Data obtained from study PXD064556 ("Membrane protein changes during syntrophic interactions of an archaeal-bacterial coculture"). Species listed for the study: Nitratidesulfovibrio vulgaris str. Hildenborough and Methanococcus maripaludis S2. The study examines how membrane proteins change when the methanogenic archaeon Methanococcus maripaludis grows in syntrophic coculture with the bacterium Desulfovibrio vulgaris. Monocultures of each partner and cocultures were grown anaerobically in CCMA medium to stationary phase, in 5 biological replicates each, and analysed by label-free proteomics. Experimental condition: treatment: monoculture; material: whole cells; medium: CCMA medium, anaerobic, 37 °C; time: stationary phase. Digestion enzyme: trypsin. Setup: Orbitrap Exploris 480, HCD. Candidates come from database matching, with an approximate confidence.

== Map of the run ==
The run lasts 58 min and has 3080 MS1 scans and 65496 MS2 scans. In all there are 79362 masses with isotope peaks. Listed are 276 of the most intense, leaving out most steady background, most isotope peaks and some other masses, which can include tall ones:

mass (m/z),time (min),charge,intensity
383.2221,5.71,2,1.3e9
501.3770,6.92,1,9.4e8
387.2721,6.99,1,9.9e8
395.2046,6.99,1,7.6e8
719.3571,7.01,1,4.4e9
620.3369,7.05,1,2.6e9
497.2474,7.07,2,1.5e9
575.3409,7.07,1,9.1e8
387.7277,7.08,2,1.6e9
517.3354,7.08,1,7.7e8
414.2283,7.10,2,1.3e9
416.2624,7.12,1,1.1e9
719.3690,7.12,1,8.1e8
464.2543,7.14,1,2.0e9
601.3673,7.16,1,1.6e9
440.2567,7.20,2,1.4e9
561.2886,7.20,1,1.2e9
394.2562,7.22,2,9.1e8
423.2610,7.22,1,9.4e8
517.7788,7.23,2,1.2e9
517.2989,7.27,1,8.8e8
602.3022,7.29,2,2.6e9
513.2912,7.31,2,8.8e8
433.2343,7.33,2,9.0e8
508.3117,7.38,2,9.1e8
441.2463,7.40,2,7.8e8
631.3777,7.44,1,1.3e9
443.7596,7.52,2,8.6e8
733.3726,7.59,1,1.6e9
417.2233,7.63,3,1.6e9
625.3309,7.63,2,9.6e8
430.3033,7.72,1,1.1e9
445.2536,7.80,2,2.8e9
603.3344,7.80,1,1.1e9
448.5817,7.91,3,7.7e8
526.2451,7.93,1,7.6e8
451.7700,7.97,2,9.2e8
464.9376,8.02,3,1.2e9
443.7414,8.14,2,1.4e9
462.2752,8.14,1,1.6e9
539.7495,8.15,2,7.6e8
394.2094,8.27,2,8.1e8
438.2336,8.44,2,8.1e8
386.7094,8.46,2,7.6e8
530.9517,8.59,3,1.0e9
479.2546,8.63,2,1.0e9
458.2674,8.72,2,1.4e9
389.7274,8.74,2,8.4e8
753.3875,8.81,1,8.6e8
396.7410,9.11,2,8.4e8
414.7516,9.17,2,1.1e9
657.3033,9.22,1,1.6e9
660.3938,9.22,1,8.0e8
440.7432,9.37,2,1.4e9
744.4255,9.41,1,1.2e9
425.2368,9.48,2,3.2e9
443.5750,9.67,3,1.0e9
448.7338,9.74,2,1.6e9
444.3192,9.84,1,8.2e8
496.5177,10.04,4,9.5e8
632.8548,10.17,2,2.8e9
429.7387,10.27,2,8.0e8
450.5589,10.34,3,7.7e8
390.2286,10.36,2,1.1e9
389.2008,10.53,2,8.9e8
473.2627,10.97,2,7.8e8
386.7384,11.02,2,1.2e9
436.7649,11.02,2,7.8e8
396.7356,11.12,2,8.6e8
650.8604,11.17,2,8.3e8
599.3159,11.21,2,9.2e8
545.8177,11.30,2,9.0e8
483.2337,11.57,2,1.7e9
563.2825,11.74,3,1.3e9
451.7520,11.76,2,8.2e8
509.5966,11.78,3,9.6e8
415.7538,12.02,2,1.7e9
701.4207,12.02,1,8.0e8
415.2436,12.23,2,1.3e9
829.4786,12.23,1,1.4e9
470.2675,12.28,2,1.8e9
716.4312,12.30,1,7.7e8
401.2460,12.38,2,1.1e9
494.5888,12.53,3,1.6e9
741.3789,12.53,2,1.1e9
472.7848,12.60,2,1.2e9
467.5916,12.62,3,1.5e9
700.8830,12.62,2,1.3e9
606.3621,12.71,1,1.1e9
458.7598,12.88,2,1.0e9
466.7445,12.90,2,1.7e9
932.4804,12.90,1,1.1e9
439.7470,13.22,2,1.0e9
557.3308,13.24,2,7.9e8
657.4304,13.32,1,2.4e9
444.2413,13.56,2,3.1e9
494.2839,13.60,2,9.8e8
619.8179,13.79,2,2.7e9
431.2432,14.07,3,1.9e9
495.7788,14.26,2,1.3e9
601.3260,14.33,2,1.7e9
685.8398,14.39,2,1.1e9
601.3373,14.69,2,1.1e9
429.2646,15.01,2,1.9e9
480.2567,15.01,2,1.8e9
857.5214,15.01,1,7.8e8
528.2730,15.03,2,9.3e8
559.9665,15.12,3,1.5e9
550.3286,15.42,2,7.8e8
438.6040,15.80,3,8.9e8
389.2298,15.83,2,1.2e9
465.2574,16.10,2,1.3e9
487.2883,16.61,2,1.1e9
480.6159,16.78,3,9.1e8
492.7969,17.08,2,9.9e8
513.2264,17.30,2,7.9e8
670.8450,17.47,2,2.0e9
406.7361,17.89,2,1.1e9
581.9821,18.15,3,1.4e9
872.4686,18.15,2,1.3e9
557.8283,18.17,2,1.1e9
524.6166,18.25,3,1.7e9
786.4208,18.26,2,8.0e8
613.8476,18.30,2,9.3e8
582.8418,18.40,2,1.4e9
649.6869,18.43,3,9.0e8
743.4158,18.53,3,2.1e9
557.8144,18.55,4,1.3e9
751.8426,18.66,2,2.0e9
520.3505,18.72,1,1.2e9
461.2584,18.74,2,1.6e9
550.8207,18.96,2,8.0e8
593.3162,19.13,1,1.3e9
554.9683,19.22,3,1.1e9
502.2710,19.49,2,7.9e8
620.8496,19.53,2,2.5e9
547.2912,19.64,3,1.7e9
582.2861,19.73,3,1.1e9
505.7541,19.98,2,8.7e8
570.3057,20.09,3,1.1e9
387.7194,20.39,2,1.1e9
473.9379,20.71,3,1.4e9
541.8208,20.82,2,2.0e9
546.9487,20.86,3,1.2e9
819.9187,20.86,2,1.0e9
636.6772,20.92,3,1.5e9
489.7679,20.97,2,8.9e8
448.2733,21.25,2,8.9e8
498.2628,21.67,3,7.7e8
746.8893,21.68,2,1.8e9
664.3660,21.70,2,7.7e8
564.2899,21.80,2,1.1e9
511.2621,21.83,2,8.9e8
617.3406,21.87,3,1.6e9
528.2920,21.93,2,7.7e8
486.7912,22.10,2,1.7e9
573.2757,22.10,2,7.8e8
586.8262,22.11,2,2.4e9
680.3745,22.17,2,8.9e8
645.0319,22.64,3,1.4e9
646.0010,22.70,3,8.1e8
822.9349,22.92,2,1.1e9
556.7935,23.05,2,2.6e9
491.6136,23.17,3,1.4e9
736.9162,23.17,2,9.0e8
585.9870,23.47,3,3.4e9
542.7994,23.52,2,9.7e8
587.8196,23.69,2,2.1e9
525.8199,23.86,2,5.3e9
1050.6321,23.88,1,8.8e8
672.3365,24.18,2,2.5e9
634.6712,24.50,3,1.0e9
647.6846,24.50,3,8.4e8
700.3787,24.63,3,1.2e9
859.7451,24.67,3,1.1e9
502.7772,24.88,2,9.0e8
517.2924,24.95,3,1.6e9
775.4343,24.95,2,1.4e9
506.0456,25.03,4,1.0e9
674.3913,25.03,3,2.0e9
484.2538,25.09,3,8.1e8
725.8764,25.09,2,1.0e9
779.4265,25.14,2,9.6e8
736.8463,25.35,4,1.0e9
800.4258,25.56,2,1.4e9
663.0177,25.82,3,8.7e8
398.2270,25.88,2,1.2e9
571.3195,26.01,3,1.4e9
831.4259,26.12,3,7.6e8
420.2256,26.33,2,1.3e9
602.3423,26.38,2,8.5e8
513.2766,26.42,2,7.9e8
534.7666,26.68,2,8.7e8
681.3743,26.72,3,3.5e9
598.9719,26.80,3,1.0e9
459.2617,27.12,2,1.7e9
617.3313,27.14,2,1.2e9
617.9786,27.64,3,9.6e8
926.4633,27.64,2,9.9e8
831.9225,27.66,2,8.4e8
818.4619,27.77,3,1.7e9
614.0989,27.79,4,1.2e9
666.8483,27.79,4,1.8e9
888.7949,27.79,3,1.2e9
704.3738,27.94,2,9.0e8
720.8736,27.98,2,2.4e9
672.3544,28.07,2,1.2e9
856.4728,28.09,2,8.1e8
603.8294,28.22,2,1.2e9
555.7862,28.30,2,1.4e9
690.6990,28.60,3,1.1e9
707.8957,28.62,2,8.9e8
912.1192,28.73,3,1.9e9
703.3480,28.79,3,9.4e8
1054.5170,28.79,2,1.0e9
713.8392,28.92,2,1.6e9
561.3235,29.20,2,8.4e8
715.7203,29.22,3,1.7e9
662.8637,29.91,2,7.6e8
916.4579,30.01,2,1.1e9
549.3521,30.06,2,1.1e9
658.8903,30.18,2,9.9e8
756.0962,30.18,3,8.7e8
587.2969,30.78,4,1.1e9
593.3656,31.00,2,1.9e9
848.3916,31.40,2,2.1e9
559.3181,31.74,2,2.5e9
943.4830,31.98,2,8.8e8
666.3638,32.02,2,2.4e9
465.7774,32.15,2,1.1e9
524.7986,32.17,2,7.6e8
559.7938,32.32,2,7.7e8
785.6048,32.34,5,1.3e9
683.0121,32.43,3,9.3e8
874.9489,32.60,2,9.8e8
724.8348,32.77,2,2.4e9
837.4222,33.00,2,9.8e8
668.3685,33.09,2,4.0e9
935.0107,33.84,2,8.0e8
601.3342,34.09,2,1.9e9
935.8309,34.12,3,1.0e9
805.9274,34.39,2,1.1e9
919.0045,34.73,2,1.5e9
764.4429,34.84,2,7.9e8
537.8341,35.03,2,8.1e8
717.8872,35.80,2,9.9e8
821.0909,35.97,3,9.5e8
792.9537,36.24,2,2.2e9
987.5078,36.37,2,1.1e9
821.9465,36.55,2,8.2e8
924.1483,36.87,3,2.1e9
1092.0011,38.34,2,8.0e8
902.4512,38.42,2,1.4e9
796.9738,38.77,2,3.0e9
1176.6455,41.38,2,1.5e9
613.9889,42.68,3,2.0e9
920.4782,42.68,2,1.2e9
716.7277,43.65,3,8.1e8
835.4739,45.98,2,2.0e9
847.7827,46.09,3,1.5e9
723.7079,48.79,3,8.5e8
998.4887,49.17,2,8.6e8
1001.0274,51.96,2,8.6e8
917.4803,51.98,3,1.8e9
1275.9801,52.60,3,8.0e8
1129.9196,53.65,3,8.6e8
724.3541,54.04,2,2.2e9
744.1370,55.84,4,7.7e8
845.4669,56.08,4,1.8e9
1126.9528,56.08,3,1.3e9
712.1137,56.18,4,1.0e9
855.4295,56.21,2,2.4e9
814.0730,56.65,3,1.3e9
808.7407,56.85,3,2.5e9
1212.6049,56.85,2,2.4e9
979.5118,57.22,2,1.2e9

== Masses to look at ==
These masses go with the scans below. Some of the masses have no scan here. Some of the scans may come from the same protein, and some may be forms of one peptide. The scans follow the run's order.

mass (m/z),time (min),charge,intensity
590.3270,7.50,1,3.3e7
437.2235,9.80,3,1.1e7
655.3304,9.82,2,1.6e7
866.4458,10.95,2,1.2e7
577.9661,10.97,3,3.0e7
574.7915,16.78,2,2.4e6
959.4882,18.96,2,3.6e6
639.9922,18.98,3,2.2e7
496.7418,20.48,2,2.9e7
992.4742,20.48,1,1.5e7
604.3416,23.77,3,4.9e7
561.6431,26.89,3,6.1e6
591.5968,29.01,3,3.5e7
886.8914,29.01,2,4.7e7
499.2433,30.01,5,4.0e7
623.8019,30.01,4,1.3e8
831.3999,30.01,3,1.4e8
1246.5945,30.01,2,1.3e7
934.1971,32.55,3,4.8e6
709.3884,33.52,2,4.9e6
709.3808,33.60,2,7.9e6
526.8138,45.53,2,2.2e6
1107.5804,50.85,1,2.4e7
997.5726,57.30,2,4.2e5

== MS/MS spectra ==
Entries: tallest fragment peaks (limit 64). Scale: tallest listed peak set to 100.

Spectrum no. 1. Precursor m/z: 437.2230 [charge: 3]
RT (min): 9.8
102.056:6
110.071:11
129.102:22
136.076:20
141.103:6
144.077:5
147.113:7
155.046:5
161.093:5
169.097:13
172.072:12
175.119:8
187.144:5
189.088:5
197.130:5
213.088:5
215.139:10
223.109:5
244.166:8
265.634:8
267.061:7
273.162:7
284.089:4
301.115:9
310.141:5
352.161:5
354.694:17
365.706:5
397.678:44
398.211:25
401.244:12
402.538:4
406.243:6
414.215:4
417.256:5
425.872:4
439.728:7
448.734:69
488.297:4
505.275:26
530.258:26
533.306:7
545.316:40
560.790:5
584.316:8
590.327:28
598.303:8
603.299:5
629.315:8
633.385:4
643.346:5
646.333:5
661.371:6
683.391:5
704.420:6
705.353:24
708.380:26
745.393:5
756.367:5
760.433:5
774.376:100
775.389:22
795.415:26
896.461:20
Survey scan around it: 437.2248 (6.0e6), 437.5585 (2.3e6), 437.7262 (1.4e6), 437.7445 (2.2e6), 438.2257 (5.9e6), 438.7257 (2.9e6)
Top candidate: NGEITSYGANKR, probability 0.99
Protein: Glutamate synthase large subunit archaeal subunit 1 (MMP0080, Q6M138)
Annotated peaks: 448.734 (y8^2), 545.316 (y5), 708.380 (y6), 795.415 (y7), 505.275 (y9^2), 398.211 (y7^2), 136.076 (Y immonium), 896.461 (y8), 354.694 (y6^2), 172.072 (b2), 215.139 (internal IT), 301.115 (b3), 175.119 (y1), 598.303 (y11^2), 273.162 (y5^2), 439.728 (y8-H2O^2), 102.056 (E immonium), 144.077 (a2), 187.144 (internal IT-CO), 189.088 (internal TS), 155.046 (b2-NH3), 417.256 (y3), 560.790 (y10-H2O^2), 161.093 (internal TS-CO), 197.130 (internal IT-H2O), 488.297 (y4), 284.089 (b3-NH3)

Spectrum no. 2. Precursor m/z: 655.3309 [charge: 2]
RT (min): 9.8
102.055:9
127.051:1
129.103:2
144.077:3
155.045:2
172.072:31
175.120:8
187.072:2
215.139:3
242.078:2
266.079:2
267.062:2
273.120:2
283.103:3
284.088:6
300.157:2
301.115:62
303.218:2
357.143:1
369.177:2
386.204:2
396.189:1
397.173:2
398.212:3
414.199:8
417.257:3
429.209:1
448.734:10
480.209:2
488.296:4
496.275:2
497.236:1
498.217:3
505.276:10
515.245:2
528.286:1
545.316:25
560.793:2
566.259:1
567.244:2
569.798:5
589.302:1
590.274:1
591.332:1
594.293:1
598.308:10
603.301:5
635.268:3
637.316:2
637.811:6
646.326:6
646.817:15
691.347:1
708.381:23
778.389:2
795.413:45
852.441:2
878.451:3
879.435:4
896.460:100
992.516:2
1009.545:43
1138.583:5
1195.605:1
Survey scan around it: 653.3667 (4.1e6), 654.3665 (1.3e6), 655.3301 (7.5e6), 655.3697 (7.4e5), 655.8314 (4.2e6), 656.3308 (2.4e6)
The same neutral mass as scan 1, in a different charge state and at about the same time. The peaks in common include that scan's y5, y6, y7, y7^2, y8, y8^2, y9^2 and y11^2.
Top candidate: NGEITSYGANKR, probability 0.99
Protein: Glutamate synthase large subunit archaeal subunit 1 (MMP0080, Q6M138)
Annotated peaks: 896.460 (y8), 301.115 (b3), 795.413 (y7), 1009.545 (y9), 172.072 (b2), 545.316 (y5), 708.381 (y6), 646.817 (p-NH3^2), 505.276 (y9^2), 598.308 (y11^2), 448.734 (y8^2), 102.055 (E immonium), 414.199 (b4), 175.120 (y1), 284.088 (b3-NH3), 646.326 (p-H2O^2), 569.798 (y10^2), 1138.583 (y10), 879.435 (y8-NH3), 488.296 (y4), 144.077 (a2), 215.139 (internal IT), 878.451 (y8-H2O), 498.217 (b5-NH3), 283.103 (b3-H2O), 398.212 (y7^2), 417.257 (y3), 155.045 (b2-NH3), 515.245 (b5), 560.793 (y10-H2O^2), 273.120 (a3), 300.157 (internal GEI), 778.389 (y7-NH3), 397.173 (b4-NH3), 386.204 (a4), 303.218 (y2), 496.275 (y9-H2O^2), 187.072 (internal GE), 992.516 (y9-NH3), 497.236 (b5-H2O), 691.347 (y6-NH3), 589.302 (y11-H2O^2), 528.286 (y5-NH3), 396.189 (b4-H2O), 1195.605 (y11)

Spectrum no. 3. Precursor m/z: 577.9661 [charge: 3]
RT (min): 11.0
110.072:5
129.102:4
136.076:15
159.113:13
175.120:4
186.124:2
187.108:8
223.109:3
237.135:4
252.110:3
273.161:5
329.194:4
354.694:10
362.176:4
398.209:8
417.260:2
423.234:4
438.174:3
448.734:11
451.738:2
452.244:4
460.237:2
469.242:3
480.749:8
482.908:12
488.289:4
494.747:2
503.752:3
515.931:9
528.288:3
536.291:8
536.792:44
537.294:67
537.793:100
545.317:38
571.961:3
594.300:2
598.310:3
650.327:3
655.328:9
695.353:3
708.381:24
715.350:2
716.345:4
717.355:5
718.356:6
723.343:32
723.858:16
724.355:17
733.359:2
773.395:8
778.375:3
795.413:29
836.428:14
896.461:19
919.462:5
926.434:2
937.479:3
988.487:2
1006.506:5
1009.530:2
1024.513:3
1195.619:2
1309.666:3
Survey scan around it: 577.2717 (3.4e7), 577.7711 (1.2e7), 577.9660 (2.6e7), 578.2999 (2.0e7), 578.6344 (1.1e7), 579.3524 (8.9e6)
Compared with scan 2, the neutral mass is about 422.23 Da heavier. The peaks in common include that scan's y6, y7, y7^2, y8, y8^2, y9, y11 and y11^2. Moved by the same mass: that scan's b2 to 594.300 (b6 here), b3 to 723.343 (b7 here), b4 to 836.428 (b8 here), b5 to 937.479 (b9 here).
Top candidate: SVVHNGEITSYGANKR, probability 0.99
Protein: Glutamate synthase large subunit archaeal subunit 1 (MMP0080, Q6M138)
Annotated peaks: 545.317 (y5), 723.343 (b7), 795.413 (y7), 708.381 (y6), 896.461 (y8), 724.355 (y13^2 isotope), 723.858 (y13^2), 136.076 (Y immonium), 836.428 (b8), 159.113 (a2), 482.908 (y13^3), 448.734 (y8^2), 354.694 (y6^2), 655.328 (y12^2), 515.931 (y14^3), 187.108 (b2), 773.395 (y14^2), 398.209 (y7^2), 1006.506 (b10-H2O), 273.161 (y5^2), 110.072 (H immonium), 919.462 (b9-H2O), 175.120 (y1), 488.289 (y4), 237.135 (internal VH), 423.234 (b4), 362.176 (b7^2), 528.288 (y5-NH3), 778.375 (y7-NH3), 1024.513 (b10), 598.310 (y11^2), 469.242 (b9^2), 438.174 (internal HNGE), 252.110 (internal HN), 571.961 (p-H2O^3), 1309.666 (y12), 695.353 (a7), 937.479 (b9), 503.752 (b10-H2O^2), 460.237 (b9-H2O^2), 1195.619 (y11), 1009.530 (y9), 715.350 (b14^2), 417.260 (y3), 594.300 (b6)

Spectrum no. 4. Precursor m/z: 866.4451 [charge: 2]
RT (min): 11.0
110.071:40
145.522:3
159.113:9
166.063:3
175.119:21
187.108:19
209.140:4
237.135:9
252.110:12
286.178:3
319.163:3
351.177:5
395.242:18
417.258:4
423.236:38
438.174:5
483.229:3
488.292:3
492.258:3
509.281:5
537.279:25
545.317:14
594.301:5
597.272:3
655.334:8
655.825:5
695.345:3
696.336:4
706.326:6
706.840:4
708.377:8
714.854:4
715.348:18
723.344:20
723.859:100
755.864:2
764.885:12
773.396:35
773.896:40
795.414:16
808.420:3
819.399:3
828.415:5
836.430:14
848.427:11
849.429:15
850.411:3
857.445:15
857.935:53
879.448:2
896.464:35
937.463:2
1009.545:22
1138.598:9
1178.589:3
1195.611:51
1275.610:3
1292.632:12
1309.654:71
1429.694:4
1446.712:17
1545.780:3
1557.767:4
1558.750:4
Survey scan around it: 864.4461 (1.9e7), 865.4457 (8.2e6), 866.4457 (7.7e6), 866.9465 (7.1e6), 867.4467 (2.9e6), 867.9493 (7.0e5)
Same neutral mass as scan 3, in a different charge state and at about the same time. The peaks in common include that scan's y7, y8, y9, y11, y12, y12^2, y13^2 and y14^2.
Top candidate: SVVHNGEITSYGANKR, probability 0.99
Protein: Glutamate synthase large subunit archaeal subunit 1 (MMP0080, Q6M138)
Annotated peaks: 723.859 (y13^2), 1309.654 (y12), 857.935 (p-NH3^2), 1195.611 (y11), 773.896 (y14^2 isotope), 110.071 (H immonium), 423.236 (b4), 896.464 (y8), 773.396 (y14^2), 537.279 (b5), 1009.545 (y9), 175.119 (y1), 723.344 (b7), 187.108 (b2), 395.242 (a4), 1446.712 (y13), 795.414 (y7), 857.445 (p-H2O^2), 545.317 (y5), 836.430 (b8), 764.885 (y14-NH3^2), 1292.632 (y12-NH3), 252.110 (internal HN), 159.113 (a2), 237.135 (internal VH), 1138.598 (y10), 708.377 (y6), 655.334 (y12^2), 351.177 (internal VHN), 509.281 (a5), 438.174 (internal HNGE), 594.301 (b6), 1557.767 (b15), 714.854 (y13-H2O^2), 209.140 (internal VH-CO), 417.258 (y3), 286.178 (b3), 1545.780 (y14), 695.345 (a7), 1178.589 (y11-NH3), 488.292 (y4), 819.399 (b8-NH3)

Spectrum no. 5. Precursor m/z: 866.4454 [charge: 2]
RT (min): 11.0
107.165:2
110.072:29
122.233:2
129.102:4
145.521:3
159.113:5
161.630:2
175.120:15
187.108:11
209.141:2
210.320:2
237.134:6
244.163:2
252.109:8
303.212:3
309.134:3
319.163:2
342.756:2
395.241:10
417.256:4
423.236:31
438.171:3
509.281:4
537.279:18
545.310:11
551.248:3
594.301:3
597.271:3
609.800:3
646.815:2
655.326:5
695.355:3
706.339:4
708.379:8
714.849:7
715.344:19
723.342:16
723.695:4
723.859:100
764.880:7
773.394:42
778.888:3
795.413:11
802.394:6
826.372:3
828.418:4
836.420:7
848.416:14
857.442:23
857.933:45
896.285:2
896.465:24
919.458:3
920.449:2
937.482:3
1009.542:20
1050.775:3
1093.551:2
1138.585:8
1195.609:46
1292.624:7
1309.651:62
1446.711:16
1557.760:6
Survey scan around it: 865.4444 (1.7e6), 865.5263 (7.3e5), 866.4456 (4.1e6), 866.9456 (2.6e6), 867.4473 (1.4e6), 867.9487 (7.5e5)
The same neutral mass as scan 3, at another charge and at about the same time. The peaks in common include that scan's y7, y8, y9, y11, y12, y12^2, y13^2 and y14^2.
Top candidate: SVVHNGEITSYGANKR, probability 0.99
Protein: Glutamate synthase large subunit archaeal subunit 1 (MMP0080, Q6M138)
Annotated peaks: 723.859 (y13^2), 1309.651 (y12), 1195.609 (y11), 857.933 (p-NH3^2), 773.394 (y14^2), 423.236 (b4), 110.072 (H immonium), 896.465 (y8), 857.442 (p-H2O^2), 1009.542 (y9), 715.344 (b14^2), 537.279 (b5), 1446.711 (y13), 723.342 (b7), 175.120 (y1), 187.108 (b2), 795.413 (y7), 395.241 (a4), 252.109 (internal HN), 708.379 (y6), 1138.585 (y10), 836.420 (b8), 764.880 (y14-NH3^2), 714.849 (y13-H2O^2), 1292.624 (y12-NH3), 237.134 (internal VH), 1557.760 (b15), 655.326 (y12^2), 159.113 (a2), 706.339 (b14-H2O^2), 509.281 (a5), 417.256 (y3), 438.171 (internal HNGE), 937.482 (b9), 303.212 (y2), 594.301 (b6), 919.458 (b9-H2O), 920.449 (b9-NH3), 209.141 (internal VH-CO), 646.815 (y12-NH3^2)

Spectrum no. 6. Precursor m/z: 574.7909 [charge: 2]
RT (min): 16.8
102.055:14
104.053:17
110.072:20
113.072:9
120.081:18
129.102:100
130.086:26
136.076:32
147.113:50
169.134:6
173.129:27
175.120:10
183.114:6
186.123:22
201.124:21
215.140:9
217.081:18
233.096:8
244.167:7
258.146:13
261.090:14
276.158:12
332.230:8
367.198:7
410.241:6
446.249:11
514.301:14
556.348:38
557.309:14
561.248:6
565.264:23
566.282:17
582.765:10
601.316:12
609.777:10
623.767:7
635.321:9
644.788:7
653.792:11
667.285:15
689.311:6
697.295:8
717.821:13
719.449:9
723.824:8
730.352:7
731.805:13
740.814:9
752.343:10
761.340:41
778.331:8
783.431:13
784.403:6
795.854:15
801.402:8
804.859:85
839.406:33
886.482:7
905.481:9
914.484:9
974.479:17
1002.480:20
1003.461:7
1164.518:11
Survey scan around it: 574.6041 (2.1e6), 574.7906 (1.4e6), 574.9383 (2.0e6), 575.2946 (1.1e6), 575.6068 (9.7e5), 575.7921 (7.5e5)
Top candidate: RYVESFGYK, probability 0.98
Protein: Glutamate synthase large subunit archaeal subunit 1 (MMP0080, Q6M138)
Annotated peaks: 129.102 (y1-H2O), 147.113 (y1), 839.406 (b7), 136.076 (Y immonium), 130.086 (y1-NH3), 1002.480 (b8), 120.081 (F immonium), 974.479 (y8-H2O), 566.282 (p-NH3^2), 102.055 (E immonium), 635.321 (b5), 730.352 (y6), 367.198 (y3)

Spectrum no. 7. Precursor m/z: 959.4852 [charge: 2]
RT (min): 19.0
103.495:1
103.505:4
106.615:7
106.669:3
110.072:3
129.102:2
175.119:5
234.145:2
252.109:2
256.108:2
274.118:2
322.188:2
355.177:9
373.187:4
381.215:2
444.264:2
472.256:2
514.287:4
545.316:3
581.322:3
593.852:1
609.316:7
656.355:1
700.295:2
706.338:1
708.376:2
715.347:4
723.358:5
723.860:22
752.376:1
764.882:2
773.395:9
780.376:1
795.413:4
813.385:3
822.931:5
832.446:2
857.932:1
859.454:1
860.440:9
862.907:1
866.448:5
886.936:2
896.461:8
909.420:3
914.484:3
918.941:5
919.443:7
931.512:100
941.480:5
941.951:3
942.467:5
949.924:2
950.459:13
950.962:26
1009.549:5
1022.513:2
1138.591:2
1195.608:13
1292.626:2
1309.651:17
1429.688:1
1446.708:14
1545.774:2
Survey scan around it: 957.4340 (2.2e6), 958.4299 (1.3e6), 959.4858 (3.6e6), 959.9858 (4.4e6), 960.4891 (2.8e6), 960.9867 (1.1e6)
Compared with scan 3, the neutral mass is about 186.08 Da heavier. The peaks in common include scan 3's y6, y7, y8, y9, y11, y12, y13^2 and y14^2. Shifted by that mass: scan 3's b2 to 373.187 (b3 here), b4 to 609.316 (b5 here), b6 to 780.376 (b7 here), b7 to 909.420 (b8 here), b8 to 1022.513 (b9 here).
Top candidate: WSVVHNGEITSYGANKR, probability 0.99
Protein: Glutamate synthase large subunit archaeal subunit 1 (MMP0080, Q6M138)
Annotated peaks: 950.962 (p-NH3^2), 723.860 (y13^2), 1309.651 (y12), 1446.708 (y13), 1195.608 (y11), 773.395 (y14^2), 355.177 (b3-H2O), 896.461 (y8), 609.316 (b5), 1009.549 (y9), 822.931 (y15^2), 175.119 (y1), 723.358 (b6), 866.448 (y16^2), 373.187 (b3), 715.347 (y13-NH3^2), 795.413 (y7), 545.316 (y5), 581.322 (a5), 909.420 (b8), 110.072 (H immonium), 1022.513 (b9), 1545.774 (y14), 1138.591 (y10), 1292.626 (y12-NH3), 256.108 (b2-H2O), 708.376 (y6), 274.118 (b2), 252.109 (internal HN), 764.882 (y14-NH3^2), 444.264 (a4), 472.256 (b4), 1429.688 (y13-NH3), 857.932 (y16-NH3^2), 706.338 (b6-NH3), 780.376 (b7)

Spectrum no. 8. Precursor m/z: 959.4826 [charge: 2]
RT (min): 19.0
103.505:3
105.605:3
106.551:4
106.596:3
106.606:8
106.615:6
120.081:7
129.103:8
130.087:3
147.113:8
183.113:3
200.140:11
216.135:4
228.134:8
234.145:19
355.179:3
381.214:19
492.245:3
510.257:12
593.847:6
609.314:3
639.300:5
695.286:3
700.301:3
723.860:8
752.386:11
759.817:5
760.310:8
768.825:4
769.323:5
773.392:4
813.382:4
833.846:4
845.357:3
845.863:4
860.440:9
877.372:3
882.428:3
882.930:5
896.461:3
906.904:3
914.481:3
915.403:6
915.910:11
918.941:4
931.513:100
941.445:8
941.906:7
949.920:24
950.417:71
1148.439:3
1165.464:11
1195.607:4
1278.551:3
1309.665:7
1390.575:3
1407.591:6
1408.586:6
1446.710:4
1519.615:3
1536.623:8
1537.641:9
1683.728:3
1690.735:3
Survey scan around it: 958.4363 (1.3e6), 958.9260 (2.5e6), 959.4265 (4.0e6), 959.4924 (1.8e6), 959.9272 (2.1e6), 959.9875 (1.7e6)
Same precursor as scan 7 and at about the same time. Recurring here: scan 7's b5, y8, y11, y13, y13^2 and y14^2.
Top candidate: WSVVHNGEITSYGANKR, probability 0.85
Protein: Glutamate synthase large subunit archaeal subunit 1 (MMP0080, Q6M138)
Annotated peaks: 723.860 (y13^2), 1446.710 (y13), 1195.607 (y11), 773.392 (y14^2), 896.461 (y8), 355.179 (b3-H2O), 609.314 (b5)

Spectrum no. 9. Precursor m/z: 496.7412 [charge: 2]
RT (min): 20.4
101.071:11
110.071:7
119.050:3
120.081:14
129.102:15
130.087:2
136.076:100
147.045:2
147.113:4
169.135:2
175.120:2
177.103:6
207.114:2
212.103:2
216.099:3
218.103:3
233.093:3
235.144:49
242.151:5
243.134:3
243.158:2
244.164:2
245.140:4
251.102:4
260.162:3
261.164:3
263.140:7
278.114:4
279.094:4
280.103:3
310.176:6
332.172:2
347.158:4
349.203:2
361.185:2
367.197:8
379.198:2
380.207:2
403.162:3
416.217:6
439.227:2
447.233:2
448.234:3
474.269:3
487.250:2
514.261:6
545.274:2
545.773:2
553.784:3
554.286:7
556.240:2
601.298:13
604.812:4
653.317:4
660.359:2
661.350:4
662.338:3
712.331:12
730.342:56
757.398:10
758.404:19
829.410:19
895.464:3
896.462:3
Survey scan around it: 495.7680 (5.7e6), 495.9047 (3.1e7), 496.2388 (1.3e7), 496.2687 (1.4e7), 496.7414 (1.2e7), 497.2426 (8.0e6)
Compared with scan 6, the neutral mass is about 156.10 Da lighter. Shared peaks include that scan's y1, y3 and y6.
Top candidate: YVESFGYK, probability 0.99
Protein: Glutamate synthase large subunit archaeal subunit 1 (MMP0080, Q6M138)
Annotated peaks: 136.076 (Y immonium), 730.342 (y6), 235.144 (a2), 829.410 (y7), 129.102 (y1-H2O), 120.081 (F immonium), 601.298 (y5), 712.331 (y6-H2O), 367.197 (y3), 263.140 (b2), 514.261 (y4), 310.176 (y2), 147.113 (y1), 130.087 (y1-NH3)

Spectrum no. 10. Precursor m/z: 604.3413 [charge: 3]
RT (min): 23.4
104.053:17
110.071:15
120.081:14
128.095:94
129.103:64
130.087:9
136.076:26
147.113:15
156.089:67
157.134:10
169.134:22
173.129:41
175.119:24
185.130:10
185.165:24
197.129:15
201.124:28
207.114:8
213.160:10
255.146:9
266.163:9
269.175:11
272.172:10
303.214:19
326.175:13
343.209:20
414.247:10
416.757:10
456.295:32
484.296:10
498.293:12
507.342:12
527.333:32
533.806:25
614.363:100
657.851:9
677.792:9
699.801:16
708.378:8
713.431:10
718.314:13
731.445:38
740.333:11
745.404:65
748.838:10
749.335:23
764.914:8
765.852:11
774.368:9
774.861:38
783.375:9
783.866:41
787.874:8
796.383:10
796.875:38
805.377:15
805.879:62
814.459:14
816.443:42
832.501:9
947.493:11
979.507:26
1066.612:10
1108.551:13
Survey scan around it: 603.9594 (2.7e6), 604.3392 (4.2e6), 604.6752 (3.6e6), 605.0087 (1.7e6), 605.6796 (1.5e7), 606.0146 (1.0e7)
Top candidate: KHKIPVEYAMSALAPR, probability 0.50; or KHKLPVEYAMSALAPR, probability 0.50
Leucine and isoleucine cannot be told apart here.
Protein: Glutamate synthase large subunit archaeal subunit 1 (MMP0080, Q6M138)
Annotated peaks (first sequence): 614.363 (y6), 745.404 (y7), 816.443 (y8), 527.333 (y5), 456.295 (y4), 136.076 (Y immonium), 979.507 (y9), 533.806 (b9^2), 175.119 (y1), 343.209 (y3), 104.053 (M immonium), 110.071 (H immonium), 326.175 (internal PVE), 1108.551 (y10), 498.293 (b8^2), 507.342 (b4), 416.757 (b7^2), 272.172 (y2), 1066.612 (b9), 255.146 (y2-NH3), 832.501 (b7), 266.163 (b2), 764.914 (y14-NH3^2)

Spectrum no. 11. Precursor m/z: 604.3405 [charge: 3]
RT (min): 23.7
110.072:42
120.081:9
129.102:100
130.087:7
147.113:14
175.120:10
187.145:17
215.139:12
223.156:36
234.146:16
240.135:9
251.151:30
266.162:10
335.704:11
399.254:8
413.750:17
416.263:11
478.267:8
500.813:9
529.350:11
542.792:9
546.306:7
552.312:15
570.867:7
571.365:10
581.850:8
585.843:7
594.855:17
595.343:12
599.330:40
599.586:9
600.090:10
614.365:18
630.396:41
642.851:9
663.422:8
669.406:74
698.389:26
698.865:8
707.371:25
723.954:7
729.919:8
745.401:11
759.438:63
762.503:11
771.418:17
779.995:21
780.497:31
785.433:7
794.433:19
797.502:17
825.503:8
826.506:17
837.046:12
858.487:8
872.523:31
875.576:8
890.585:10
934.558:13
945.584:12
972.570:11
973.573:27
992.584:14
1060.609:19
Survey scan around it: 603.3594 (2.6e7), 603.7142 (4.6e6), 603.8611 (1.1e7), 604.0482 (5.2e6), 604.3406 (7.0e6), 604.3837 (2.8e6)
Top candidate: KHKIPVEYAMSALAPR, probability 0.45; or KHKLPVEYAMSALAPR, probability 0.45
Leucine and isoleucine cannot be told apart here.
Protein: Glutamate synthase large subunit archaeal subunit 1 (MMP0080, Q6M138)
Annotated peaks (first sequence): 110.072 (H immonium), 599.330 (b10^2), 614.365 (y6), 745.401 (y7), 266.162 (b2), 175.120 (y1), 642.851 (b11^2)
Likely also present: HIISVLVLHKPGVLQR, charge 3, m/z 603.71; its peaks: 251.151 (b2), 416.263 (y3), 663.422 (b6), 669.406 (y6), 797.502 (y7), 875.576 (b8), 934.558 (y8)

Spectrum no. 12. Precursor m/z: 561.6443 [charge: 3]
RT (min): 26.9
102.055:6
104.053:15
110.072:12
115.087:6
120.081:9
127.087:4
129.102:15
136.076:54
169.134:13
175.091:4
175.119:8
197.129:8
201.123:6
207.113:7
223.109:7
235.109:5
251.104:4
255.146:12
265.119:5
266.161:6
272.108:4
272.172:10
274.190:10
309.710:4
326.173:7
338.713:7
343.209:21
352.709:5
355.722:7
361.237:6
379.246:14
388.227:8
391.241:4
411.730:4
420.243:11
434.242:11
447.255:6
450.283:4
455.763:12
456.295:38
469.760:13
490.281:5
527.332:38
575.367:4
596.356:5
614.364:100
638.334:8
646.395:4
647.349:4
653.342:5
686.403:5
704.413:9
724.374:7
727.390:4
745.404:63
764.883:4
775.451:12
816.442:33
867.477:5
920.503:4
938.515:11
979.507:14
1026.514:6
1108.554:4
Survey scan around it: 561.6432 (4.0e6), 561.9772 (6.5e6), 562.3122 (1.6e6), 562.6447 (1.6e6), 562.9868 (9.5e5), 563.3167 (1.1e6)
Top candidate: HKIPVEYAMSALAPR, probability 0.50; or HKLPVEYAMSALAPR, probability 0.50
Leucine and isoleucine cannot be told apart here.
Protein: Glutamate synthase large subunit archaeal subunit 1 (MMP0080, Q6M138)
Annotated peaks (first sequence): 614.364 (y6), 745.404 (y7), 136.076 (Y immonium), 456.295 (y4), 527.332 (y5), 816.442 (y8), 343.209 (y3), 104.053 (M immonium), 379.246 (b3), 979.507 (y9), 169.134 (internal PV-CO), 469.760 (b8^2), 110.072 (H immonium), 255.146 (y2-NH3), 434.242 (b7^2), 938.515 (b8), 272.172 (y2), 704.413 (b6), 197.129 (internal PV), 175.119 (y1), 326.173 (internal PVE), 207.113 (internal YA-CO), 361.237 (b3-H2O), 266.161 (b2), 102.055 (E immonium), 235.109 (internal YA), 686.403 (b6-H2O), 596.356 (y6-H2O), 352.709 (b6^2), 867.477 (b7), 727.390 (y7-H2O), 575.367 (b5), 1108.554 (y10), 920.503 (b8-H2O)

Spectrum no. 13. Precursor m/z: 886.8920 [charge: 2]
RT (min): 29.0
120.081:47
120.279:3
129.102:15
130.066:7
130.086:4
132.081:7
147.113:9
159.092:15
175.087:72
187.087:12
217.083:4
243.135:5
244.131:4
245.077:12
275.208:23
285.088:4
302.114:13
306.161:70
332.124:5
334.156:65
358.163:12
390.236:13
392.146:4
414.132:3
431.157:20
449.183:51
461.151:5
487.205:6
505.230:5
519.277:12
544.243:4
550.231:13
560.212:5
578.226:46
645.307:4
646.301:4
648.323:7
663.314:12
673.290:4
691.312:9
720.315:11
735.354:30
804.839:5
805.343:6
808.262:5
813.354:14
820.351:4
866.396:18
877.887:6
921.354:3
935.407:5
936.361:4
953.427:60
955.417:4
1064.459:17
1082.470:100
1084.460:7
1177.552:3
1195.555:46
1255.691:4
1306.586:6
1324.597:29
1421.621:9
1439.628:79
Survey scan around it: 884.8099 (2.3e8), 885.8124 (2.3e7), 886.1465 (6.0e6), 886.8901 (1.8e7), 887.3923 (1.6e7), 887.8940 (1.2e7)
Top candidate: FWDEIESMSEEDKK, probability 0.99
Protein: Glutamate synthase large subunit archaeal subunit 1 (MMP0080, Q6M138)
Annotated peaks: 1082.470 (y9), 1439.628 (y12), 306.161 (a2), 334.156 (b2), 953.427 (y8), 449.183 (b3), 120.081 (F immonium), 578.226 (b4), 1195.555 (y10), 735.354 (y6), 1324.597 (y11), 275.208 (y2), 431.157 (internal WDE), 866.396 (y7), 1064.459 (y9-H2O), 159.092 (W immonium), 129.102 (y1-H2O), 813.354 (y13^2), 302.114 (internal WD), 390.236 (y3), 550.231 (a4), 358.163 (internal DEI), 519.277 (y4), 245.077 (internal DE), 663.314 (a5), 720.315 (y12^2), 691.312 (b5), 1421.621 (y12-H2O), 147.113 (y1), 648.323 (y5), 1306.586 (y11-H2O), 877.887 (p-H2O^2), 805.343 (b13-H2O^2 isotope), 487.205 (internal DEIE), 461.151 (internal SEED), 560.212 (b4-H2O), 804.839 (b13-H2O^2), 243.135 (internal EI), 820.351 (b6), 544.243 (internal WDEI), 130.086 (y1-NH3), 217.083 (internal ES), 244.131 (internal DK), 1177.552 (y10-H2O)

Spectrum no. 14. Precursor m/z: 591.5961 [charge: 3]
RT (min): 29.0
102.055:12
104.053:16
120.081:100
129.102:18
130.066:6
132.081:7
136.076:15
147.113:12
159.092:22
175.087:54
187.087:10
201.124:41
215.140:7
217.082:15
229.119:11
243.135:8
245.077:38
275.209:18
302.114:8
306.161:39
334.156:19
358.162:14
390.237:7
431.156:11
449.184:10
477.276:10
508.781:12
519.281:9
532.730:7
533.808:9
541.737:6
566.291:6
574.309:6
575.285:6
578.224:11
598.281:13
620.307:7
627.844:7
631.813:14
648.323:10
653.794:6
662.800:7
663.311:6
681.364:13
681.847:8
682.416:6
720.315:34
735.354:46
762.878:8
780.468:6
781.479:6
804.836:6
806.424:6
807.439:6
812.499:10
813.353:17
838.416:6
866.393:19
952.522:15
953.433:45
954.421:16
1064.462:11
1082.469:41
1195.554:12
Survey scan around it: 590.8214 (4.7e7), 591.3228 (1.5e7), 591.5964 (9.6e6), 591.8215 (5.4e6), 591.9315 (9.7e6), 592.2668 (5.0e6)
Same neutral mass as scan 13, at another charge and at about the same time. The peaks in common include that scan's y5, y6, y7, y8, y9, y10, y12^2 and y13^2.
Top candidate: FWDEIESMSEEDKK, probability 0.99
Protein: Glutamate synthase large subunit archaeal subunit 1 (MMP0080, Q6M138)
Annotated peaks: 120.081 (F immonium), 735.354 (y6), 953.433 (y8), 1082.469 (y9), 306.161 (a2), 245.077 (internal DE), 720.315 (y12^2), 159.092 (W immonium), 334.156 (b2), 866.393 (y7), 275.209 (y2), 129.102 (y1-H2O), 813.353 (y13^2), 104.053 (M immonium), 217.082 (internal ES), 358.162 (internal DEI), 598.281 (y10^2), 102.055 (E immonium), 1195.554 (y10), 147.113 (y1), 431.156 (internal WDE), 1064.462 (y9-H2O), 578.224 (b4), 648.323 (y5), 449.184 (b3), 519.281 (y4), 243.135 (internal EI), 302.114 (internal WD), 390.237 (y3), 215.140 (internal EI-CO), 532.730 (y9-H2O^2), 662.800 (y11^2), 804.836 (b13-H2O^2), 541.737 (y9^2), 653.794 (y11-H2O^2)

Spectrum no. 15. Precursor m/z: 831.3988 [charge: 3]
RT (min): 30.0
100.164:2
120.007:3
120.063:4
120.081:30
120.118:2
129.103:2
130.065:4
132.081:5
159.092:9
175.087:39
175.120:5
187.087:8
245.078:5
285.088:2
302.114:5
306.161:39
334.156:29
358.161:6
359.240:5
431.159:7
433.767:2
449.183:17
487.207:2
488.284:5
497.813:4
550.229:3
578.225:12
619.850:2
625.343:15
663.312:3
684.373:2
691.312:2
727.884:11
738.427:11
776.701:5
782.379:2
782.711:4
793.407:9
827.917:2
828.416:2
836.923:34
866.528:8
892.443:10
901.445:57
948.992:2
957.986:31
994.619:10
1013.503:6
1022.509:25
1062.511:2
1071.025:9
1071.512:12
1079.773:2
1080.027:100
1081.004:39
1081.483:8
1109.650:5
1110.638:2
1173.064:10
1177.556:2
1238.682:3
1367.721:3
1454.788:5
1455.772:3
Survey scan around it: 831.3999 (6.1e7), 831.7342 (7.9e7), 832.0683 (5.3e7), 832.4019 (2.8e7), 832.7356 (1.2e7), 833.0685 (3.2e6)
Relative to scan 13, the neutral mass is about 719.41 Da heavier. Recurring here: that scan's b2, b3, b4 and b5. Shifted by that mass: scan 13's y1 to 866.528 (y7 here), y2 to 994.619 (y8 here), y3 to 1109.650 (y9 here), y4 to 1238.682 (y10 here), y5 to 1367.721 (y11 here).
Top candidate: FWDEIESMSEEDKKIHEAIR, probability 0.99
Protein: Glutamate synthase large subunit archaeal subunit 1 (MMP0080, Q6M138)
Annotated peaks: 1080.027 (y18^2), 901.445 (y15^2), 306.161 (a2), 836.923 (y14^2), 957.986 (y16^2), 120.081 (F immonium), 334.156 (b2), 1022.509 (y17^2), 449.183 (b3), 625.343 (y5), 578.225 (b4), 1071.512 (y18-NH3^2), 727.884 (y12^2), 738.427 (y6), 892.443 (y15-H2O^2), 994.619 (y8), 1173.064 (y19^2), 1071.025 (y18-H2O^2), 793.407 (y13^2), 159.092 (W immonium), 866.528 (y7), 431.159 (internal WDE), 1013.503 (y17-H2O^2), 358.161 (internal DEI), 245.078 (internal DE), 359.240 (y3), 175.120 (y1), 488.284 (y4), 1109.650 (y9), 302.114 (internal WD), 497.813 (y8^2), 782.711 (y19^3 isotope), 1238.682 (y10), 663.312 (a5), 550.229 (a4), 1367.721 (y11), 828.416 (y14-NH3^2), 487.207 (internal DEIE), 684.373 (y11^2), 691.312 (b5), 619.850 (y10^2), 948.992 (y16-H2O^2), 433.767 (y7^2), 827.917 (y14-H2O^2), 782.379 (y19^3)

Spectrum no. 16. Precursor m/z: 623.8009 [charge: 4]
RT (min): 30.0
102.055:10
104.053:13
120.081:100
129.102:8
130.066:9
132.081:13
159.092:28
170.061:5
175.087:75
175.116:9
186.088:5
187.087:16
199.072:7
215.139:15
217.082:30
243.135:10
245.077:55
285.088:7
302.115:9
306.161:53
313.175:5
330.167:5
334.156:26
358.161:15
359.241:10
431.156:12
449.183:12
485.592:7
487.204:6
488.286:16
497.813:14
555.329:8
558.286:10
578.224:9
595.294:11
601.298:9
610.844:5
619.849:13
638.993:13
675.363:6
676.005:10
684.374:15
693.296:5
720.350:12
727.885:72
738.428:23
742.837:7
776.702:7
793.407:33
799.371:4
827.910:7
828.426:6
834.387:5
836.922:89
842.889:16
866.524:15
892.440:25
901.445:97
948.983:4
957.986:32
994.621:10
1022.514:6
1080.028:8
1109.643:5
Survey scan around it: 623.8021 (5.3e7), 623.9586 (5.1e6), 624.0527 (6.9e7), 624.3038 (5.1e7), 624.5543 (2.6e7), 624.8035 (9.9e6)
Same neutral mass as scan 15, at another charge and at about the same time. The peaks in common include that scan's y11^2, y12^2, y13^2, y14^2, y15^2, y16^2, y17^2 and y18^2.
Top candidate: FWDEIESMSEEDKKIHEAIR, probability 0.99
Protein: Glutamate synthase large subunit archaeal subunit 1 (MMP0080, Q6M138)
Annotated peaks: 120.081 (F immonium), 901.445 (y15^2), 836.922 (y14^2), 727.885 (y12^2), 245.077 (internal DE), 306.161 (a2), 793.407 (y13^2), 957.986 (y16^2), 217.082 (internal ES), 159.092 (W immonium), 334.156 (b2), 892.440 (y15-H2O^2), 738.428 (y6), 488.286 (y4), 215.139 (internal EI-CO), 358.161 (internal DEI), 684.374 (y11^2), 866.524 (y7), 497.813 (y8^2), 104.053 (M immonium), 619.849 (y10^2), 638.993 (y16^3), 431.156 (internal WDE), 720.350 (y18^3), 449.183 (b3), 243.135 (internal EI), 994.621 (y8), 558.286 (y14^3), 359.241 (y3), 102.055 (E immonium), 601.298 (y15^3), 302.115 (internal WD), 578.224 (b4), 555.329 (y9^2), 1080.028 (y18^2), 827.910 (y14-H2O^2), 199.072 (internal ES-H2O), 485.592 (y12^3), 1022.514 (y17^2), 675.363 (y11-H2O^2), 487.204 (internal DEIE), 330.167 (internal IES), 313.175 (y5^2), 610.844 (y10-H2O^2), 1109.643 (y9), 948.983 (y16-H2O^2)

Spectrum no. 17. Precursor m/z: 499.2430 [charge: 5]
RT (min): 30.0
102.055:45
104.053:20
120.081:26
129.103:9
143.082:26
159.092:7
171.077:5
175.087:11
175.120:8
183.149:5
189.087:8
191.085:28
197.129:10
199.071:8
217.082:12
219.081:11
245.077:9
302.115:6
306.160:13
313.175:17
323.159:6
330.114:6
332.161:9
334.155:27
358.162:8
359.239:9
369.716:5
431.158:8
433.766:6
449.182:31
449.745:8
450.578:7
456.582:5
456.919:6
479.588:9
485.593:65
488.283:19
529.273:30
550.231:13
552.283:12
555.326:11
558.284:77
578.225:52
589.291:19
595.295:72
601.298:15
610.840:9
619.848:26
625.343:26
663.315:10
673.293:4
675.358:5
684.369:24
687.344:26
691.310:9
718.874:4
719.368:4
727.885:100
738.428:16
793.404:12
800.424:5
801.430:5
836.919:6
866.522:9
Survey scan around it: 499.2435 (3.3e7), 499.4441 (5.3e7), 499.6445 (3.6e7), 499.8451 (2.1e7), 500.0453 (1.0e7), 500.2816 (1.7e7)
Same neutral mass as scan 15, in a different charge state and at about the same time. Shared peaks include that scan's y6, y7, y7^2, y10^2, y11^2, y12^2, y13^2 and y14^2.
Top candidate: FWDEIESMSEEDKKIHEAIR, probability 0.99
Protein: Glutamate synthase large subunit archaeal subunit 1 (MMP0080, Q6M138)
Annotated peaks: 727.885 (y12^2), 558.284 (y14^3), 485.593 (y12^3), 578.225 (b4), 102.055 (E immonium), 449.182 (b3), 529.273 (y13^3), 191.085 (internal SM-CO), 334.155 (b2), 625.343 (y5), 619.848 (y10^2), 120.081 (F immonium), 684.369 (y11^2), 104.053 (M immonium), 488.283 (y4), 313.175 (y5^2), 738.428 (y6), 601.298 (y15^3), 306.160 (a2), 550.231 (a4), 217.082 (internal ES), 793.404 (y13^2), 555.326 (y9^2), 219.081 (internal SM), 663.315 (a5), 610.840 (y10-H2O^2), 866.522 (y7), 691.310 (b5), 245.077 (internal DE), 359.239 (y3), 358.162 (internal DEI), 199.071 (internal ES-H2O), 431.158 (internal WDE), 189.087 (internal ES-CO), 175.120 (y1), 159.092 (W immonium), 302.115 (internal WD), 433.766 (y7^2), 456.919 (y11^3 isotope), 836.919 (y14^2), 456.582 (y11^3), 675.358 (y11-H2O^2), 369.716 (y6^2), 673.293 (b5-H2O), 719.368 (y12-NH3^2), 718.874 (y12-H2O^2)

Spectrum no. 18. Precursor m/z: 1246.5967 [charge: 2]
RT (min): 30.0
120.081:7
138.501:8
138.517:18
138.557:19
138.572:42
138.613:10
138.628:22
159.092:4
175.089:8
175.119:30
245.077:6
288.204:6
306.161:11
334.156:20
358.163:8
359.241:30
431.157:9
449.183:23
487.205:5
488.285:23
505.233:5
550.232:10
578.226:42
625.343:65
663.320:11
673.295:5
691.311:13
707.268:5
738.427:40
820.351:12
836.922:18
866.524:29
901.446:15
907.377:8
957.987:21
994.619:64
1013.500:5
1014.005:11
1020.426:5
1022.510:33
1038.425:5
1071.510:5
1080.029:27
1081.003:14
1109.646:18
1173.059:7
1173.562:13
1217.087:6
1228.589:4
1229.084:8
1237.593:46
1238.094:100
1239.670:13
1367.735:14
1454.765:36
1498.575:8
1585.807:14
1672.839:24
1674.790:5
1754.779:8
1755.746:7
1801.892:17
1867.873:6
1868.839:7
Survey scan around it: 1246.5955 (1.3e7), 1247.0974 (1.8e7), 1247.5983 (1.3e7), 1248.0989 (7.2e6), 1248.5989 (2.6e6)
The same neutral mass as scan 17, in a different charge state and at about the same time. Recurring here: scan 17's b5, y1, y3, y4, y5, y6, y7 and y14^2.
Top candidate: FWDEIESMSEEDKKIHEAIR, probability 0.99
Protein: Glutamate synthase large subunit archaeal subunit 1 (MMP0080, Q6M138)
Annotated peaks: 1238.094 (p-NH3^2), 625.343 (y5), 994.619 (y8), 1237.593 (p-H2O^2), 578.226 (b4), 738.427 (y6), 1454.765 (y12), 1022.510 (y17^2), 359.241 (y3), 175.119 (y1), 866.524 (y7), 1080.029 (y18^2), 1672.839 (y14), 488.285 (y4), 449.183 (b3), 957.987 (y16^2), 334.156 (b2), 1109.646 (y9), 836.922 (y14^2), 1801.892 (y15), 901.446 (y15^2), 1367.735 (y11), 1585.807 (y13), 1173.562 (y19^2 isotope), 691.311 (b5), 820.351 (b6), 306.161 (a2), 663.320 (a5), 1014.005 (y17-H2O^2 isotope), 550.232 (a4), 431.157 (internal WDE), 358.163 (internal DEI), 1754.779 (b14), 1498.575 (b12), 1173.059 (y19^2), 120.081 (F immonium), 288.204 (y2), 245.077 (internal DE), 487.205 (internal DEIE), 673.295 (b5-H2O), 1020.426 (b8-H2O), 1038.425 (b8), 1071.510 (y18-NH3^2), 1013.500 (y17-H2O^2), 159.092 (W immonium)

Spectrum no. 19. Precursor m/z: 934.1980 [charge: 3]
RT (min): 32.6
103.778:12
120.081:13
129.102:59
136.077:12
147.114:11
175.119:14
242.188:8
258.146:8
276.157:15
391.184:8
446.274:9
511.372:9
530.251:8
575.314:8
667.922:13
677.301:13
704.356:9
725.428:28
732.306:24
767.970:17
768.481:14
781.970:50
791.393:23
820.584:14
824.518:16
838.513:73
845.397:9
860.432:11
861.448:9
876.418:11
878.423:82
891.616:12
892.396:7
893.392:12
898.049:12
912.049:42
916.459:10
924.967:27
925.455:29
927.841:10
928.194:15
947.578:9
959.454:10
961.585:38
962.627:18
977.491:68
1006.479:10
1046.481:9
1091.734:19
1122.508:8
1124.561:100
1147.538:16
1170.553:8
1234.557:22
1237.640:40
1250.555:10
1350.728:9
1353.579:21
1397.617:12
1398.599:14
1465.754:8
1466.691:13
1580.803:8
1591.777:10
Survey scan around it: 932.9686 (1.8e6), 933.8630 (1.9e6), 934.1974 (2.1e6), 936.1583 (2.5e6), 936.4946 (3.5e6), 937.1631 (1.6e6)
Top candidate: IKLRPLVAAEKDDLLFVSSEESAIR with an M+1 precursor, probability 0.99
Protein: Glutamate synthase large subunit archaeal subunit 1 (MMP0080, Q6M138)
Annotated peaks: 1124.561 (y10), 878.423 (y8), 838.513 (b15^2), 977.491 (y9), 781.970 (b14^2), 912.049 (b16^2), 1237.640 (y11), 961.585 (b17^2), 725.428 (b13^2), 791.393 (y7), 928.194 (p-NH3^3), 175.119 (y1), 820.584 (b7), 120.081 (F immonium), 667.922 (b12^2), 891.616 (b8), 704.356 (y6), 1350.728 (y12), 511.372 (b4), 446.274 (y4), 242.188 (b2), 1580.803 (y14), 575.314 (y5), 258.146 (internal EK), 1465.754 (y13)

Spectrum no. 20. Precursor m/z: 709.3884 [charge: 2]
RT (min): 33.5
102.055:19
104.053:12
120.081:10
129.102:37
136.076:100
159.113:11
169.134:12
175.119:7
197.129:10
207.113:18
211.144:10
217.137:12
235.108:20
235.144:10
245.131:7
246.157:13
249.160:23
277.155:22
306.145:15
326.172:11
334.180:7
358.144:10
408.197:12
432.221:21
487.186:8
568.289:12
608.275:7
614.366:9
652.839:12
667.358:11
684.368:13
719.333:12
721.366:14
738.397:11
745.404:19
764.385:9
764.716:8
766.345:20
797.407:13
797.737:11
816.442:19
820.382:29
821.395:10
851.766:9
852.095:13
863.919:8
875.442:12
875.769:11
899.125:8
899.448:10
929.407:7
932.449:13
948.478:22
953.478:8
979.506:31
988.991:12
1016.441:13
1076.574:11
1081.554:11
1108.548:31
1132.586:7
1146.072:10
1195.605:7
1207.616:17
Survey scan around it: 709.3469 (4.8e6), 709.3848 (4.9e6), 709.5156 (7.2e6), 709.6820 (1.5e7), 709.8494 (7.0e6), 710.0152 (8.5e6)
Top candidate: IPVEYAMSALAPR, probability 0.45; or LPVEYAMSALAPR, probability 0.45
Leucine and isoleucine cannot be told apart here.
Protein: Glutamate synthase large subunit archaeal subunit 1 (MMP0080, Q6M138)
Annotated peaks (first sequence): 136.076 (Y immonium), 979.506 (y9), 1108.548 (y10), 745.404 (y7), 816.442 (y8), 102.055 (E immonium), 1207.616 (y11), 104.053 (M immonium), 652.839 (y12^2), 326.172 (internal PVE), 211.144 (b2), 614.366 (y6), 175.119 (y1)

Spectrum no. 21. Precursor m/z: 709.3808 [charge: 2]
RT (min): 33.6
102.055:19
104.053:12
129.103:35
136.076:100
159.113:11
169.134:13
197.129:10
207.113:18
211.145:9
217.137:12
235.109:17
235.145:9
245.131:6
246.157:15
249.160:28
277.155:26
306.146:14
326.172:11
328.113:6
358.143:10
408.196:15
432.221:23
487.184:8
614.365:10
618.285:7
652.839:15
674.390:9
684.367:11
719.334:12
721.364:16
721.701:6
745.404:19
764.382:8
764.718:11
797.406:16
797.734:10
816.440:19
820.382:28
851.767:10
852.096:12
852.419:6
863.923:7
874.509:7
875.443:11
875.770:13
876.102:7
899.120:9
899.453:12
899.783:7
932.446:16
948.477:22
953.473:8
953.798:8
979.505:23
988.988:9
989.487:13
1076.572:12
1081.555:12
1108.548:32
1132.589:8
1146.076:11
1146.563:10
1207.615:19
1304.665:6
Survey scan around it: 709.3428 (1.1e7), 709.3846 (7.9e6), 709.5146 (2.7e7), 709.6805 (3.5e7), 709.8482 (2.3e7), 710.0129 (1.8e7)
Top candidate: IPVEYAMSALAPR, probability 0.50; or LPVEYAMSALAPR, probability 0.50
Leucine and isoleucine cannot be told apart here.
Protein: Glutamate synthase large subunit archaeal subunit 1 (MMP0080, Q6M138)
Annotated peaks (first sequence): 136.076 (Y immonium), 1108.548 (y10), 979.505 (y9), 816.440 (y8), 745.404 (y7), 1207.615 (y11), 102.055 (E immonium), 652.839 (y12^2), 104.053 (M immonium), 326.172 (internal PVE), 614.365 (y6), 211.145 (b2), 1304.665 (y12)

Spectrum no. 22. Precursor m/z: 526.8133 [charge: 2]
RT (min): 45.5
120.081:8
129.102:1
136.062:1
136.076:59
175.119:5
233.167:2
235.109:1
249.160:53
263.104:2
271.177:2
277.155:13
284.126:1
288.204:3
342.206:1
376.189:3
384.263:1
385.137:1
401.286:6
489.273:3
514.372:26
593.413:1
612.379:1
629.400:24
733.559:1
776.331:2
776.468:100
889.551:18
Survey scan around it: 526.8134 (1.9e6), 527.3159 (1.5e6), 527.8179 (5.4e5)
Top candidate: YLFDLLIR, probability 0.99
Protein: Glutamate synthase large subunit archaeal subunit 1 (MMP0080, Q6M138)
Annotated peaks: 776.468 (y6), 136.076 (Y immonium), 249.160 (a2), 514.372 (y4), 629.400 (y5), 889.551 (y7), 277.155 (b2), 120.081 (F immonium), 401.286 (y3), 175.119 (y1), 376.189 (internal LFD), 288.204 (y2), 489.273 (internal LFDL), 263.104 (internal FD), 271.177 (y2-NH3), 612.379 (y5-NH3), 384.263 (y3-NH3), 235.109 (internal FD-CO), 342.206 (internal DLL)

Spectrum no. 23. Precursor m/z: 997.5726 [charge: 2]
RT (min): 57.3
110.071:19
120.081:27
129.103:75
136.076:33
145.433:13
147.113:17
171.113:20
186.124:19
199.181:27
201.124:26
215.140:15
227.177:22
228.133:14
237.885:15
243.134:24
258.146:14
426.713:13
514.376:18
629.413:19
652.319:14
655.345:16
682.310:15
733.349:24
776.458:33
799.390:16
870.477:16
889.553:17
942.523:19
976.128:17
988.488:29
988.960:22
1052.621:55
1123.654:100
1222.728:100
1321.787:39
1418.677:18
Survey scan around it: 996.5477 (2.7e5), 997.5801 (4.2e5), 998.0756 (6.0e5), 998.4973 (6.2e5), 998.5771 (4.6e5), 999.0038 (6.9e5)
Compared with scan 22, this peptide measures about 941.52 Da heavier. The peaks in common include that scan's y4, y5, y6 and y7.
Top candidate: LLTDTEVVAYLFDLLIR, probability 0.99
Protein: Glutamate synthase large subunit archaeal subunit 1 (MMP0080, Q6M138)
Annotated peaks: 1222.728 (y10), 1123.654 (y9), 1052.621 (y8), 1321.787 (y11), 776.458 (y6), 136.076 (Y immonium), 120.081 (F immonium), 199.181 (a2), 227.177 (b2), 171.113 (internal VA), 629.413 (y5), 942.523 (b9), 514.376 (y4), 889.553 (y7), 655.345 (b6-H2O), 215.140 (internal LT)

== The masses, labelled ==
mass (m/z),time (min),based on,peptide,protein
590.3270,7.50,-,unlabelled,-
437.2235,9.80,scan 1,NGEITSYGANKR,Glutamate synthase large subunit archaeal subunit 1 (Q6M138)
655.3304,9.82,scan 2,NGEITSYGANKR,Glutamate synthase large subunit archaeal subunit 1 (Q6M138)
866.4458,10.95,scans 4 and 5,SVVHNGEITSYGANKR,Glutamate synthase large subunit archaeal subunit 1 (Q6M138)
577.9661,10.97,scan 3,SVVHNGEITSYGANKR,Glutamate synthase large subunit archaeal subunit 1 (Q6M138)
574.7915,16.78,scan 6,RYVESFGYK,Glutamate synthase large subunit archaeal subunit 1 (Q6M138)
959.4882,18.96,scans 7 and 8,WSVVHNGEITSYGANKR,Glutamate synthase large subunit archaeal subunit 1 (Q6M138)
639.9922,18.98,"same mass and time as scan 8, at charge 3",WSVVHNGEITSYGANKR,Glutamate synthase large subunit archaeal subunit 1 (Q6M138)
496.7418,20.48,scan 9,YVESFGYK,Glutamate synthase large subunit archaeal subunit 1 (Q6M138)
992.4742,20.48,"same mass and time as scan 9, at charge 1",YVESFGYK,Glutamate synthase large subunit archaeal subunit 1 (Q6M138)
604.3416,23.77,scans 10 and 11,KHKIPVEYAMSALAPR (I or L uncertain),Glutamate synthase large subunit archaeal subunit 1 (Q6M138)
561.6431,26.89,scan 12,HKIPVEYAMSALAPR (I or L uncertain),Glutamate synthase large subunit archaeal subunit 1 (Q6M138)
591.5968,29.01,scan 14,FWDEIESMSEEDKK,Glutamate synthase large subunit archaeal subunit 1 (Q6M138)
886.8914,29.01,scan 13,FWDEIESMSEEDKK,Glutamate synthase large subunit archaeal subunit 1 (Q6M138)
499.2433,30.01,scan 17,FWDEIESMSEEDKKIHEAIR,Glutamate synthase large subunit archaeal subunit 1 (Q6M138)
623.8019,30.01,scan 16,FWDEIESMSEEDKKIHEAIR,Glutamate synthase large subunit archaeal subunit 1 (Q6M138)
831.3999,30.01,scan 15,FWDEIESMSEEDKKIHEAIR,Glutamate synthase large subunit archaeal subunit 1 (Q6M138)
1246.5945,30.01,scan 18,FWDEIESMSEEDKKIHEAIR,Glutamate synthase large subunit archaeal subunit 1 (Q6M138)
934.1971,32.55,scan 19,IKLRPLVAAEKDDLLFVSSEESAIR with an M+1 precursor,Glutamate synthase large subunit archaeal subunit 1 (Q6M138)
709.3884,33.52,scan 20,IPVEYAMSALAPR (I or L uncertain),Glutamate synthase large subunit archaeal subunit 1 (Q6M138)
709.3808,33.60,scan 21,IPVEYAMSALAPR (I or L uncertain),Glutamate synthase large subunit archaeal subunit 1 (Q6M138)
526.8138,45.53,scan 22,YLFDLLIR,Glutamate synthase large subunit archaeal subunit 1 (Q6M138)
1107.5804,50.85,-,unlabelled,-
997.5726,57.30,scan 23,LLTDTEVVAYLFDLLIR,Glutamate synthase large subunit archaeal subunit 1 (Q6M138)

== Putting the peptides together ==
- Scans 1, 2, 3, 4, 5, 6, 7, 8, 9, 10, 11, 12, 13, 14, 15, 16, 17, 18, 19, 20, 21, 22 and 23: 13 peptides of Glutamate synthase large subunit archaeal subunit 1 (MMP0080, Q6M138). These scans cover residues 192-216, 219-271 and 313-337 of its 363 residues.